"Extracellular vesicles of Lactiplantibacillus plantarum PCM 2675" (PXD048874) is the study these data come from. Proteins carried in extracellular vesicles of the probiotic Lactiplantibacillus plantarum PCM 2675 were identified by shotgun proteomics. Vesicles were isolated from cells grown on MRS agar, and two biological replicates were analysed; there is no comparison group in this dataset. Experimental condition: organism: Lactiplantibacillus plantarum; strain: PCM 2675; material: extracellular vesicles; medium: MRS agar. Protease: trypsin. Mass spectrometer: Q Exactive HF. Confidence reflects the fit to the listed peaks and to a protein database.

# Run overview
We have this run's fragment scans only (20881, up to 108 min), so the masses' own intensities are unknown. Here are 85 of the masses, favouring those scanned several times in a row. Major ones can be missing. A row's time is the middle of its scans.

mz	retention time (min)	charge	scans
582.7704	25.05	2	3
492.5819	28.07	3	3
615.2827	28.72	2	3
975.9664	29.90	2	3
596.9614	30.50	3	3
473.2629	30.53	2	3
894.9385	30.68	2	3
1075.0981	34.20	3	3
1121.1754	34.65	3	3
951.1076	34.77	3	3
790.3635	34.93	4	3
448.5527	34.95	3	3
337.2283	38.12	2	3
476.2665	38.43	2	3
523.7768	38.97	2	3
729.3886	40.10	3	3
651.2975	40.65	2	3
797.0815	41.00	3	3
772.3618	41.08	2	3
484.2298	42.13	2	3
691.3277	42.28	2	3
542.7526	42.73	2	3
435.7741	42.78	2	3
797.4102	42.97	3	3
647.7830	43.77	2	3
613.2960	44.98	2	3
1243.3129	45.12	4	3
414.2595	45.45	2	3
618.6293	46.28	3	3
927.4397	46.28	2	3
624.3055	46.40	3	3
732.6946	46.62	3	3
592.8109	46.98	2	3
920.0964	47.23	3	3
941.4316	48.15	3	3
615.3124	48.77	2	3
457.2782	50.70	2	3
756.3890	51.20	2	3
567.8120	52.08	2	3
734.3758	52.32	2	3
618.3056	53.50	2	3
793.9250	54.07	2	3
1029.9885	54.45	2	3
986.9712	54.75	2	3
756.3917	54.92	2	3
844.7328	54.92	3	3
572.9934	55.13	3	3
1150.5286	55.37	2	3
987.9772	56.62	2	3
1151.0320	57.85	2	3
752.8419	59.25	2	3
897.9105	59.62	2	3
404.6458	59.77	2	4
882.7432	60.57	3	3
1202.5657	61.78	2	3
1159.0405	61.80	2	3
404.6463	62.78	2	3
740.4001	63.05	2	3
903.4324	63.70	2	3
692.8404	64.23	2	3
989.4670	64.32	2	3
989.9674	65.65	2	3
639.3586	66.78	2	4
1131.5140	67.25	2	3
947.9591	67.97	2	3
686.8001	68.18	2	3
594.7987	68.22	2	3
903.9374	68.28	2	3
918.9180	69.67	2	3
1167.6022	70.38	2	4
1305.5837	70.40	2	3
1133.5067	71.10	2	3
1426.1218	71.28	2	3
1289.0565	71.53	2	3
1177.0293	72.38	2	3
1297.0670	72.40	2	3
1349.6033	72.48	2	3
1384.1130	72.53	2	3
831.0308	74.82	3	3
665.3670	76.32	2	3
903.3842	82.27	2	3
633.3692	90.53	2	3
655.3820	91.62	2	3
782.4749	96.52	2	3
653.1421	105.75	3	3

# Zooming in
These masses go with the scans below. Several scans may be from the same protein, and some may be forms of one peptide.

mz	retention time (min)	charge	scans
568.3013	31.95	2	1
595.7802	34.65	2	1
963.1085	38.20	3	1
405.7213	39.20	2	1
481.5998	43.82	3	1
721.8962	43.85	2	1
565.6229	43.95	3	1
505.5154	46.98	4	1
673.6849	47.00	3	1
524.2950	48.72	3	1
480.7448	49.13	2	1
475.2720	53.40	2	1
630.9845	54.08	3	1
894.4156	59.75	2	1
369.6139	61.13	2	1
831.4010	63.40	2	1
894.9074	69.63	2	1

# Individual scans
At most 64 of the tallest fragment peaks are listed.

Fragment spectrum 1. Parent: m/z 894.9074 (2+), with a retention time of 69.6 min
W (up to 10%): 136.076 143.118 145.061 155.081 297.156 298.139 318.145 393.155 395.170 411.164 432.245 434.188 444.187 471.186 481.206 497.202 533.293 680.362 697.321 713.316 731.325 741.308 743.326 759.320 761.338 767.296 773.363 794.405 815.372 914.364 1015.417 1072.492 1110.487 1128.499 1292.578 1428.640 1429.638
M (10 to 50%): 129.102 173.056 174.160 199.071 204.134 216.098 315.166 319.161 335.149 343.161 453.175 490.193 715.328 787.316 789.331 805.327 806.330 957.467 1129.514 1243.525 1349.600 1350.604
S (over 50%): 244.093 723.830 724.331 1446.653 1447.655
Rank 1: N[Deamidated]GAVPGYGDYNFTIDGK [0.95]
Annotation:
- 129.102: y1-H2O+
- 136.076: imm(Y)
- 145.061: a2+
- 155.081: internal PG
- 173.056: b2+
- 204.134: y2+
- 216.098: a3+
- 244.093: b3+
- 315.166: a4+
- 318.145: internal PGY
- 319.161: y3+
- 343.161: b4+
- 432.245: y4+
- 490.193: internal PGYGD
- 533.293: y5+
- 680.362: y6+
- 723.830: y13++
- 724.331: y13++ isotope
- 773.363: y14++
- 794.405: y7+
- 957.467: y8+
- 1072.492: y9+
- 1129.514: y10+
- 1292.578: y11+
- 1349.600: y12+
- 1350.604: y12+ isotope
- 1428.640: y13-H2O+
- 1429.638: y13-NH3+
- 1446.653: y13+
- 1447.655: y13+ isotope

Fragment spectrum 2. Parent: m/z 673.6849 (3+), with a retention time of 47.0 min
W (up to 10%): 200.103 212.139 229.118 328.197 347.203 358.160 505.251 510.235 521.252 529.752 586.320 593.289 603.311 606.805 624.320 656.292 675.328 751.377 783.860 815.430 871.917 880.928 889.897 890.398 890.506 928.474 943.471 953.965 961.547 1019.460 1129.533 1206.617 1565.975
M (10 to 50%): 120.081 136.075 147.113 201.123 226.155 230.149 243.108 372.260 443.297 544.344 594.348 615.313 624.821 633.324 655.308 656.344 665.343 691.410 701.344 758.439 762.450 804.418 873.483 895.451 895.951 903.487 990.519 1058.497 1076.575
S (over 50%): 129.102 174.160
Rank 1: TKGDALDLEDAQAFTAPKK [0.99]
Annotation:
- 120.081: imm(F)
- 129.102: y1-H2O+
- 147.113: y1+
- 212.139: b2-H2O+
- 230.149: b2+
- 358.160: internal DLE
- 372.260: y3+
- 443.297: y4+
- 529.752: b10++
- 544.344: y5+
- 586.320: b6+
- 603.311: y11++
- 691.410: y6+
- 701.344: b7+
- 762.450: y7+
- 873.483: y8-NH3+
- 890.506: y8+
- 895.451: y17++
- 895.951: y17++ isotope
- 943.471: b9+
- 961.547: y9+
- 1058.497: b10+
- 1076.575: y10+
- 1129.533: b11+

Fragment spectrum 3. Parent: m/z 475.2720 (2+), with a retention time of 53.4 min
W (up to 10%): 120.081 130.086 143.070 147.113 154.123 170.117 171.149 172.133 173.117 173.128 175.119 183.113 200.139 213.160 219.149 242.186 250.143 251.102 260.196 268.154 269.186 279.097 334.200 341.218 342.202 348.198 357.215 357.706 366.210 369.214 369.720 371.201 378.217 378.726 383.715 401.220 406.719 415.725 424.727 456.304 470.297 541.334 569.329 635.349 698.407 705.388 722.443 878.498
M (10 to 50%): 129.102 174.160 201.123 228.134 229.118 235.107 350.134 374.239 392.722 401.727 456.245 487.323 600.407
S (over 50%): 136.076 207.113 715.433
Rank 1: AYDIINLK [0.99]
Annotation:
- 129.102: y1-H2O+
- 130.086: y1-NH3+
- 136.076: imm(Y)
- 147.113: y1+
- 200.139: internal IN-CO
- 201.123: internal DI-CO
- 207.113: a2+
- 228.134: internal IN
- 229.118: internal DI
- 235.107: b2+
- 242.186: y2-H2O+
- 251.102: internal YD-CO
- 260.196: y2+
- 279.097: internal YD
- 341.218: internal IIN
- 342.202: internal DII
- 350.134: b3+
- 357.215: y3-NH3+
- 374.239: y3+
- 456.245: internal DIIN
- 470.297: y4-NH3+
- 487.323: y4+
- 600.407: y5+
- 698.407: y6-NH3+
- 715.433: y6+
- 878.498: y7+

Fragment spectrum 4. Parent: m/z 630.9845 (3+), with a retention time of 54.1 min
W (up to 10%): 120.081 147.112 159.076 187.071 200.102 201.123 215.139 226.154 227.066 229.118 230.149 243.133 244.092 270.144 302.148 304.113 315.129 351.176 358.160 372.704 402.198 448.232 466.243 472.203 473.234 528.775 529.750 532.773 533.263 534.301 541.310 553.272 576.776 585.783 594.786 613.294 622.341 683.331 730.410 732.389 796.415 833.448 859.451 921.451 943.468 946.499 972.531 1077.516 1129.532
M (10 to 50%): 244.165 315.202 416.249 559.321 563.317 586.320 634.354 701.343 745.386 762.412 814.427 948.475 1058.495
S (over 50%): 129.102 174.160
Against scan 2, the neutral mass is about 128.10 Da lighter. Shared peaks include scan 2's b2+, b6+, b7+, b9+, b10+, b10++, b11+ and y1+. Shifted by that mass: that scan's y3+ to 244.165 (y2+ here), y4+ to 315.202 (y3+ here), y5+ to 416.249 (y4+ here), y6+ to 563.317 (y5+ here), y7+ to 634.354 (y6+ here).
Rank 1: TKGDALDLEDAQAFTAPK [0.99]
Annotation:
- 120.081: imm(F)
- 129.102: y1-H2O+
- 147.112: y1+
- 159.076: internal DA-CO
- 187.071: internal DA
- 200.102: internal AQ
- 201.123: internal LD-CO
- 215.139: internal LE-CO
- 226.154: y2-H2O+
- 229.118: internal LD
- 230.149: b2+
- 243.133: internal LE
- 244.092: internal GDA
- 244.165: y2+
- 270.144: b3-NH3+
- 315.129: internal DAQ
- 315.202: y3+
- 351.176: b7++
- 358.160: internal DLE
- 372.704: y7-H2O++
- 402.198: b4+
- 416.249: y4+
- 473.234: b5+
- 529.750: b10++
- 563.317: y5+
- 586.320: b6+
- 634.354: y6+
- 683.331: b7-H2O+
- 701.343: b7+
- 762.412: y7+
- 796.415: b8-H2O+
- 814.427: b8+
- 833.448: y8+
- 943.468: b9+
- 948.475: y9+
- 1058.495: b10+
- 1077.516: y10+
- 1129.532: b11+

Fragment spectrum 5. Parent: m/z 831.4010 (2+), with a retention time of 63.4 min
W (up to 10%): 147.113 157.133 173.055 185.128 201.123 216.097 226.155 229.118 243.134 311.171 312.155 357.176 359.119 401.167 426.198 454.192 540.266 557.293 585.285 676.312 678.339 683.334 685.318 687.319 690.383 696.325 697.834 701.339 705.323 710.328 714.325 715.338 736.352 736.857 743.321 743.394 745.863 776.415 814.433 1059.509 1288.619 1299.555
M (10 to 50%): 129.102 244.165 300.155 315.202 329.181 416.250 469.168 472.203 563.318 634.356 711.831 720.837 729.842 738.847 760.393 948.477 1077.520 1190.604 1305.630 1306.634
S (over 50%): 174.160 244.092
Relative to scan 4, the neutral mass is about 229.14 Da lighter. The peaks in common include scan 4's y1+, y2+, y3+, y4+, y5+, y6+, y9+ and y10+. Shifted by that mass: scan 4's b4+ to 173.055 (b2+ here), b5+ to 244.092 (b3+ here), b6+ to 357.176 (b4+ here), b7+ to 472.203 (b5+ here), b8+ to 585.285 (b6+ here).
Rank 1: GDALDLEDAQAFTAPK [0.99]
Annotation:
- 129.102: y1-H2O+
- 147.113: y1+
- 157.133: internal AL-CO
- 173.055: b2+
- 185.128: internal AL
- 201.123: internal LD-CO
- 216.097: a3+
- 226.155: y2-H2O+
- 229.118: internal LD
- 243.134: internal LE
- 244.092: b3+
- 244.165: y2+
- 300.155: internal DAL
- 315.202: y3+
- 329.181: a4+
- 357.176: b4+
- 416.250: y4+
- 454.192: b5-H2O+
- 472.203: b5+
- 557.293: a6+
- 563.318: y5+
- 585.285: b6+
- 634.356: y6+
- 696.325: b7-H2O+
- 714.325: b7+
- 948.477: y9+
- 1059.509: y10-H2O+
- 1077.520: y10+
- 1190.604: y11+
- 1305.630: y12+
- 1306.634: y12+ isotope

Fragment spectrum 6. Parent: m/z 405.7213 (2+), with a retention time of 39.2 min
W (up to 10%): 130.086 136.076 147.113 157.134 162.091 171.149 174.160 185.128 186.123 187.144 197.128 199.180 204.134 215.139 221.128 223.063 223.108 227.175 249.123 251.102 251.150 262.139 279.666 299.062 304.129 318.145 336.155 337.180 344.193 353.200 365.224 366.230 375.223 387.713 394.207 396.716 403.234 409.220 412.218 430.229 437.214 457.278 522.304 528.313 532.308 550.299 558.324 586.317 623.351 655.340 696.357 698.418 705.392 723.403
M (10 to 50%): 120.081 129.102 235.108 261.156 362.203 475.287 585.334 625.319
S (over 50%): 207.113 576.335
Rank 1: SFTLTGGK [0.99]
Annotation:
- 120.081: imm(F)
- 129.102: y1-H2O+
- 130.086: y1-NH3+
- 147.113: y1+
- 186.123: y2-H2O+
- 187.144: internal TL-CO
- 197.128: internal TL-H2O
- 204.134: y2+
- 207.113: a2+
- 215.139: internal TL
- 221.128: internal FT-CO
- 235.108: b2+
- 249.123: internal FT
- 261.156: y3+
- 279.666: y6-H2O++
- 318.145: b3-H2O+
- 336.155: b3+
- 344.193: y4-H2O+
- 353.200: y7-H2O++
- 362.203: y4+
- 396.716: precursor-H2O++
- 457.278: y5-H2O+
- 475.287: y5+
- 558.324: y6-H2O+
- 576.335: y6+
- 705.392: y7-H2O+
- 723.403: y7+

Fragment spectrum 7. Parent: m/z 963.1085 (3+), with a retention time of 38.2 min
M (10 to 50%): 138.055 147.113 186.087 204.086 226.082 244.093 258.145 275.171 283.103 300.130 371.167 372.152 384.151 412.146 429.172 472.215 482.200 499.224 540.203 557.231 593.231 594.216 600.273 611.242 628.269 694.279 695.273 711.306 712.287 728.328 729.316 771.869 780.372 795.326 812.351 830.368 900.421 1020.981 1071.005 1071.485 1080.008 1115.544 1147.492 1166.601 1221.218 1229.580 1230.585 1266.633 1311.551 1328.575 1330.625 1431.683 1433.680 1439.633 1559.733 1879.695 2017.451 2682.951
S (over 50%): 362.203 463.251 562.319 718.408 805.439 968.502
Rank 1: ANNEQATTQNQQQTTNM[Oxidation]YSGVVTSQK [0.99]
Annotation:
- 147.113: y1+
- 186.087: b2+
- 226.082: internal NE-H2O
- 244.093: internal NE
- 258.145: y2-NH3+
- 275.171: y2+
- 283.103: b3-NH3+
- 300.130: b3+
- 362.203: y3+
- 371.167: internal QNQ
- 372.152: internal NEQ
- 412.146: b4-NH3+
- 429.172: b4+
- 463.251: y4+
- 472.215: internal TQNQ
- 499.224: internal QNQQ
- 540.203: b5-NH3+
- 557.231: b5+
- 562.319: y5+
- 600.273: a6+
- 611.242: b6-NH3+
- 628.269: b6+
- 711.306: b7-H2O+
- 712.287: b7-NH3+
- 718.408: y7+
- 729.316: b7+
- 780.372: y14++
- 805.439: y8+
- 812.351: b8-H2O+
- 830.368: b8+
- 968.502: y9+
- 1020.981: y18-NH3++
- 1071.005: y19-H2O++
- 1071.485: y19-NH3++
- 1080.008: y19++
- 1115.544: y10+
- 1229.580: y11+
- 1230.585: y11+ isotope
- 1266.633: y12-CH4SO+
- 1311.551: b12-NH3+
- 1328.575: b12+
- 1330.625: y12+
- 1431.683: y13+
- 1559.733: y14+

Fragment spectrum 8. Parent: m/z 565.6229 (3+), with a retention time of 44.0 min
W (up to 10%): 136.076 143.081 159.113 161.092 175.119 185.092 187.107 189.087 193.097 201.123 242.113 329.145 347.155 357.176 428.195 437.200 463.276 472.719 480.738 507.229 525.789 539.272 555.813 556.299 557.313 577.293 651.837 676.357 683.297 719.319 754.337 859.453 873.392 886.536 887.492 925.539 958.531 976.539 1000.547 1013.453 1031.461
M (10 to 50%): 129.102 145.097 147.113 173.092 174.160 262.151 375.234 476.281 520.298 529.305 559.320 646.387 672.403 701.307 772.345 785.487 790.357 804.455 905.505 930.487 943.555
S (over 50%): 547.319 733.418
Rank 1: TATTTDQATASVATLSR [0.99]
Annotation:
- 145.097: a2+
- 159.113: internal SV-CO
- 173.092: b2+
- 175.119: y1+
- 187.107: internal SV
- 201.123: internal LS
- 262.151: y2+
- 357.176: b4-H2O+
- 375.234: y3+
- 476.281: y4+
- 529.305: y5-H2O+
- 547.319: y5+
- 646.387: y6+
- 651.837: y13-H2O++
- 701.307: b7-H2O+
- 719.319: b7+
- 733.418: y7+
- 772.345: b8-H2O+
- 790.357: b8+
- 804.455: y8+
- 873.392: b9-H2O+
- 887.492: y9-H2O+
- 905.505: y9+
- 958.531: y10-H2O+
- 976.539: y10+
- 1031.461: b11-H2O+

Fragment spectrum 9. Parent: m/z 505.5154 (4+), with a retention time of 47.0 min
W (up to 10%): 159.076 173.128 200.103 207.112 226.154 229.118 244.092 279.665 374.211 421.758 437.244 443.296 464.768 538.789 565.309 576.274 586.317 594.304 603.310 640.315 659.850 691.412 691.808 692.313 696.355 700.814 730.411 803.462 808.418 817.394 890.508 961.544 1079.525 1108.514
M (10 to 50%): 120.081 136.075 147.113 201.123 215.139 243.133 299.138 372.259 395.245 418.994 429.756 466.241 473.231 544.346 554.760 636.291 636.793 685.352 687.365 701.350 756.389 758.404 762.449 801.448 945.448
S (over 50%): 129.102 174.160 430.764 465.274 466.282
Same neutral mass as scan 2, at another charge and at about the same time. Recurring here: scan 2's y3+, y4+, y5+, y6+, y7+, y8+, y9+ and y11++.
Rank 1: TKGDALDLEDAQAFTAPKK [0.99]
Annotation:
- 120.081: imm(F)
- 129.102: y1-H2O+
- 147.113: y1+
- 372.259: y3+
- 437.244: y8-NH3++
- 443.296: y4+
- 473.231: b5+
- 538.789: y10++
- 544.346: y5+
- 586.317: b6+
- 594.304: y11-H2O++
- 603.310: y11++
- 659.850: y12++
- 691.412: y6+
- 701.350: b7+
- 762.449: y7+
- 890.508: y8+
- 961.544: y9+
Another precursor seems to contribute: LEYYGADHVQYR (3+), giving b2+ 243.133, y3+ 466.241, y4+ 565.309, y6+ 817.394, y8+ 945.448, y9+ 1108.514

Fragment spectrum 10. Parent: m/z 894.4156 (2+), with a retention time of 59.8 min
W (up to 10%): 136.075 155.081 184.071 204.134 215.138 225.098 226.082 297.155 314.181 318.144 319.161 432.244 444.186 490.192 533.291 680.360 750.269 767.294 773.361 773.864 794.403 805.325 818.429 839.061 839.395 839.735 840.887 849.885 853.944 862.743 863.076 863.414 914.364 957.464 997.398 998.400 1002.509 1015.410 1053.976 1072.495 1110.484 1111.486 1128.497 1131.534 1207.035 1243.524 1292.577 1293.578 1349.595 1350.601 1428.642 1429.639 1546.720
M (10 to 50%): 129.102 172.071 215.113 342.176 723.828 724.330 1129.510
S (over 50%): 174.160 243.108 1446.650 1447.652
Compared with scan 1, this peptide measures about 0.98 Da lighter. The peaks in common include scan 1's y8+, y9+, y10+, y11+, y12+, y13+, y13++ and y14++. Shifted by that mass: that scan's b2+ to 172.071, b3+ to 243.108, b4+ to 342.176.
Rank 1: NGAVPGYGDYNFTIDGK [0.99]
Annotation:
- 129.102: y1-H2O+
- 136.075: imm(Y)
- 155.081: internal PG
- 172.071: b2+
- 204.134: y2+
- 215.113: a3+
- 215.138: internal TI
- 225.098: b3-H2O+
- 226.082: b3-NH3+
- 243.108: b3+
- 314.181: a4+
- 318.144: internal PGY
- 319.161: y3+
- 342.176: b4+
- 432.244: y4+
- 490.192: internal PGYGD
- 533.291: y5+
- 680.360: y6+
- 723.828: y13++
- 724.330: y13++ isotope
- 773.361: y14++
- 773.864: y14++ isotope
- 794.403: y7+
- 957.464: y8+
- 1072.495: y9+
- 1129.510: y10+
- 1292.577: y11+
- 1293.578: y11+ isotope
- 1349.595: y12+
- 1350.601: y12+ isotope
- 1428.642: y13-H2O+
- 1429.639: y13-H2O+ isotope
- 1446.650: y13+
- 1447.652: y13+ isotope

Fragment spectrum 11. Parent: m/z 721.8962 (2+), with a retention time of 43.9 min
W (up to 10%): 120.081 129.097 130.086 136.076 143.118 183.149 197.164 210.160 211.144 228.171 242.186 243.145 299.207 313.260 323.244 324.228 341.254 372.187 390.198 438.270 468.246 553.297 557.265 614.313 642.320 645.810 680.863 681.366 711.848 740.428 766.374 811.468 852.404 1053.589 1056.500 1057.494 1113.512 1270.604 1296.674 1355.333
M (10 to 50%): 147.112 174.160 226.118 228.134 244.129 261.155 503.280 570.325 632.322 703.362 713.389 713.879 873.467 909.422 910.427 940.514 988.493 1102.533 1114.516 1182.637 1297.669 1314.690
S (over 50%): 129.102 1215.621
Rank 1: KVLNDGLAELENK [0.99]
Annotation:
- 129.102: y1-H2O+
- 130.086: y1-NH3+
- 147.112: y1+
- 210.160: b2-H2O+
- 211.144: b2-NH3+
- 228.134: internal LN
- 228.171: b2+
- 243.145: y2-H2O+
- 244.129: y2-NH3+
- 261.155: y2+
- 313.260: a3+
- 323.244: b3-H2O+
- 324.228: b3-NH3+
- 341.254: b3+
- 372.187: y3-H2O+
- 390.198: y3+
- 438.270: b4-NH3+
- 503.280: y4+
- 553.297: b5-NH3+
- 570.325: b5+
- 614.313: y5-H2O+
- 632.322: y5+
- 703.362: y6+
- 713.389: precursor-NH3++
- 740.428: b7+
- 811.468: b8+
- 873.467: y8+
- 940.514: b9+
- 988.493: y9+
- 1053.589: b10+
- 1102.533: y10+
- 1182.637: b11+
- 1215.621: y11+
- 1296.674: b12+
- 1297.669: y12-NH3+
- 1314.690: y12+

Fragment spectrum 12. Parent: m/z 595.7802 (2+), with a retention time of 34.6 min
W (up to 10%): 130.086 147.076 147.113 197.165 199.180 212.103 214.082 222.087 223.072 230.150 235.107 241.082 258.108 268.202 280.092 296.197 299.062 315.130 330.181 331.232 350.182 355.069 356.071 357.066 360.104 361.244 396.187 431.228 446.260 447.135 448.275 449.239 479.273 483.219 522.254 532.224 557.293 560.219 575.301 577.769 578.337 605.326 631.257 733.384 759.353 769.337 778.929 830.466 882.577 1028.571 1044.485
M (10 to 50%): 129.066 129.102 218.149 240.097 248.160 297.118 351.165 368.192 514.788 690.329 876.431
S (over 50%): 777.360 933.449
Rank 1: EQGVSDEDLAK [0.99]
Annotation:
- 129.102: y1-H2O+
- 130.086: y1-NH3+
- 147.113: y1+
- 218.149: y2+
- 240.097: b2-H2O+
- 241.082: b2-NH3+
- 258.108: b2+
- 297.118: b3-H2O+
- 315.130: b3+
- 331.232: y3+
- 360.104: internal DED
- 396.187: b4-H2O+
- 446.260: y4+
- 447.135: internal SDED
- 483.219: b5-H2O+
- 522.254: y10-H2O++
- 557.293: y5-H2O+
- 575.301: y5+
- 690.329: y6+
- 759.353: y7-H2O+
- 777.360: y7+
- 876.431: y8+
- 933.449: y9+
- 1044.485: y10-NH3+

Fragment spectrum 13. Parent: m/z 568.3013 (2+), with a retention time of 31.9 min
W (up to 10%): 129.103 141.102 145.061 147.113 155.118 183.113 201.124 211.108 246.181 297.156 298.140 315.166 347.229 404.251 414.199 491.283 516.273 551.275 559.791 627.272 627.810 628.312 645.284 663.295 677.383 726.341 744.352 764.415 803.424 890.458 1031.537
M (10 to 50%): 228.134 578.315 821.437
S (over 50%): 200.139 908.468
Rank 1: NISGSVSSGTVK [0.99]
Annotation:
- 129.103: y1-H2O+
- 145.061: internal SG
- 147.113: y1+
- 183.113: internal IS-H2O
- 200.139: a2+
- 201.124: internal IS
- 211.108: b2-NH3+
- 228.134: b2+
- 246.181: y2+
- 297.156: b3-H2O+
- 298.140: b3-NH3+
- 315.166: b3+
- 347.229: y3+
- 404.251: y4+
- 491.283: y5+
- 559.791: precursor-NH3++
- 578.315: y6+
- 677.383: y7+
- 764.415: y8+
- 803.424: y9-H2O+
- 821.437: y9+
- 890.458: y10-H2O+
- 908.468: y10+

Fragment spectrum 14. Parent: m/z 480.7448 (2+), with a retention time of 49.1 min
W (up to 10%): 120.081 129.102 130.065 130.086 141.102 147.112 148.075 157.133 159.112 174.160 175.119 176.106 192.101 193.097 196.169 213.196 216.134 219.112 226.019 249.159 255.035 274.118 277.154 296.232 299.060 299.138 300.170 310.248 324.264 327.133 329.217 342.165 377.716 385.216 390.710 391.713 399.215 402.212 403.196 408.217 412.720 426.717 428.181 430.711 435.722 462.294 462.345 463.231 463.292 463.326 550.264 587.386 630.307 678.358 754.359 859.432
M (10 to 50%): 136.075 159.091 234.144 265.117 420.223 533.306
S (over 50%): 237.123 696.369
Rank 1: TYYIWSK [0.99]
Annotation:
- 129.102: y1-H2O+
- 130.086: y1-NH3+
- 136.075: imm(Y)
- 147.112: y1+
- 159.091: imm(W)
- 216.134: y2-H2O+
- 234.144: y2+
- 237.123: a2+
- 249.159: internal YI-CO
- 265.117: b2+
- 274.118: internal WS
- 277.154: internal YI
- 299.138: internal YY-CO
- 300.170: internal IW
- 327.133: internal YY
- 402.212: y3-H2O+
- 403.196: y3-NH3+
- 420.223: y3+
- 428.181: b3+
- 463.231: internal YIW
- 533.306: y4+
- 550.264: internal YIWS
- 678.358: y5-H2O+
- 696.369: y5+
- 859.432: y6+

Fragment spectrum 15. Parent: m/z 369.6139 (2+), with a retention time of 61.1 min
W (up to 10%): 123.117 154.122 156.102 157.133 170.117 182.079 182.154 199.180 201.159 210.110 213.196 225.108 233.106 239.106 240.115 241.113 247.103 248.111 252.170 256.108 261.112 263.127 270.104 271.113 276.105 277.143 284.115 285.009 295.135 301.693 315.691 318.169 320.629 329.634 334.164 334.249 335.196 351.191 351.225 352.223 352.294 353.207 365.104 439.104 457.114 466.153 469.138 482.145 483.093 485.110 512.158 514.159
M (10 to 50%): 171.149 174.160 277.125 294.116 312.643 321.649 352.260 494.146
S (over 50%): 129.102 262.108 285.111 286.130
Rank 1: no reliable match

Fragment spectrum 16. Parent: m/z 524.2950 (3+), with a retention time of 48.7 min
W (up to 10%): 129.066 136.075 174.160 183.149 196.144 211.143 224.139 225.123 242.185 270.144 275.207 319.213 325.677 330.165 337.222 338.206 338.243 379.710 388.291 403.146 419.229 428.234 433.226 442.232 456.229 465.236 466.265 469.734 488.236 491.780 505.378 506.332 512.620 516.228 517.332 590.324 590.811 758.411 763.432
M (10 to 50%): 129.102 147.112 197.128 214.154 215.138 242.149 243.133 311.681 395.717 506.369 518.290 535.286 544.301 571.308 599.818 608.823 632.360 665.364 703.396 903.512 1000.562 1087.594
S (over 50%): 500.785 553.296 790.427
Rank 1: QIIESPLSADELKK [0.99]
Annotation:
- 129.102: y1-H2O+
- 147.112: y1+
- 183.149: internal PL-CO
- 211.143: internal PL
- 214.154: a2+
- 215.138: internal IE-CO
- 224.139: b2-H2O+
- 225.123: b2-NH3+
- 242.149: b2+
- 242.185: internal LK
- 243.133: internal IE
- 275.207: y2+
- 330.165: internal IES
- 337.222: b3-H2O+
- 338.206: b3-NH3+
- 388.291: y3+
- 395.717: y7++
- 403.146: internal SADE
- 466.265: b4-H2O+
- 491.780: y9-H2O++
- 500.785: y9++
- 517.332: y4+
- 518.290: precursor-H2O+++
- 544.301: y10++
- 553.296: b5-H2O+
- 571.308: b5+
- 599.818: y11-H2O++
- 608.823: y11++
- 632.360: y5+
- 665.364: y12++
- 703.396: y6+
- 763.432: b7-H2O+
- 790.427: y7+
- 903.512: y8+
- 1000.562: y9+
- 1087.594: y10+

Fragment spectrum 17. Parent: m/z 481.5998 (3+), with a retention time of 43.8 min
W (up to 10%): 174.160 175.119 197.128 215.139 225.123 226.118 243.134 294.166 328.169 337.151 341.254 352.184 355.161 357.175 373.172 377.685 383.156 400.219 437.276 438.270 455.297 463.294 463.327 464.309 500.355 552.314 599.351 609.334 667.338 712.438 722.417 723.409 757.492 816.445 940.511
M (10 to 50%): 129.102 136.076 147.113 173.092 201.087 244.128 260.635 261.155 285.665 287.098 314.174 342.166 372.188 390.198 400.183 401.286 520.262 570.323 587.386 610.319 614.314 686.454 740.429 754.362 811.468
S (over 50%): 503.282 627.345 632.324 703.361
The same neutral mass as scan 11, in a different charge state and at about the same time. Recurring here: that scan's b8+, b9+, y1+, y2+, y3+, y4+, y5+ and y6+.
Rank 1: KVLNDGLAELENK [0.99]
Annotation:
- 129.102: y1-H2O+
- 147.113: y1+
- 173.092: internal AE-CO
- 201.087: internal AE
- 215.139: internal EL-CO
- 225.123: internal EL-H2O
- 243.134: internal EL
- 244.128: y2-NH3+
- 261.155: y2+
- 285.665: b5++
- 287.098: internal NDG
- 314.174: b6++
- 341.254: b3+
- 352.184: y6++
- 357.175: internal LEN
- 372.188: y3-H2O+
- 373.172: y3-NH3+
- 390.198: y3+
- 400.183: internal LNDG
- 438.270: b4-NH3+
- 455.297: b4+
- 503.282: y4+
- 552.314: b5-H2O+
- 570.323: b5+
- 599.351: a6+
- 609.334: b6-H2O+
- 610.319: b6-NH3+
- 614.314: y5-H2O+
- 627.345: b6+
- 632.324: y5+
- 703.361: y6+
- 712.438: a7+
- 722.417: b7-H2O+
- 723.409: b7-NH3+
- 740.429: b7+
- 811.468: b8+
- 816.445: y7+
- 940.511: b9+

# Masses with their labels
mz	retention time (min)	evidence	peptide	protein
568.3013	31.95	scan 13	NISGSVSSGTVK	Endo-1 4-beta-xylanase A (A0A166QAR9)
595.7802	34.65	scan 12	EQGVSDEDLAK	ldh1
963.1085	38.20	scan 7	ANNEQATTQNQQQTTNM[Oxidation]YSGVVTSQK	Lysozyme (A0A1E3KN29)
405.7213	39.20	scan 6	SFTLTGGK	Endo-1 4-beta-xylanase A (A0A166QAR9)
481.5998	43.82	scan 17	KVLNDGLAELENK	ldh1 (or a close relative)
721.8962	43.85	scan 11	KVLNDGLAELENK	ldh1 (or a close relative)
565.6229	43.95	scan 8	TATTTDQATASVATLSR	Lysozyme (A0A1E3KN29)
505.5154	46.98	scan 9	TKGDALDLEDAQAFTAPKK	ldh1 (or a close relative)
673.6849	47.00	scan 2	TKGDALDLEDAQAFTAPKK	ldh1 (or a close relative)
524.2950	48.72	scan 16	QIIESPLSADELKK	ldh1 (or a close relative)
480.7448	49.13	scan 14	TYYIWSK	Endo-1 4-beta-xylanase A (A0A166QAR9)
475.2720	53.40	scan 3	AYDIINLK	ldh1 (or a close relative)
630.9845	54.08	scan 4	TKGDALDLEDAQAFTAPK	ldh1 (or a close relative)
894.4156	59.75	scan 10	NGAVPGYGDYNFTIDGK	Endo-1 4-beta-xylanase A (A0A166QAR9)
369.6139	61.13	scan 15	unknown	-
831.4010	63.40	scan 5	GDALDLEDAQAFTAPK	ldh1 (or a close relative)
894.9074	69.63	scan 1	N[Deamidated]GAVPGYGDYNFTIDGK	Endo-1 4-beta-xylanase A (A0A166QAR9)

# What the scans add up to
- Scans 1, 6, 10, 13 and 14: 4 peptides of Endo-1 4-beta-xylanase A (Lp19_3534, A0A166QAR9, Lactiplantibacillus plantarum). These scans cover residues 76-119 of its 433 residues.
- Scans 2, 3, 4, 5, 9, 11, 12, 16 and 17: 7 peptides of L-lactate dehydrogenase 1 (ldh1, P56512, Lactiplantibacillus plantarum). These scans cover residues 45-63, 203-213, 222-229, 285-298 and 308-320 of its 320 residues. 6 of the peptides could also come from a close relative.
- Scans 7 and 8: 2 peptides of Lysozyme (LPJSA22_00195, A0A1E3KN29, Lactiplantibacillus plantarum). These scans cover residues 153-178 and 183-199 of its 971 residues.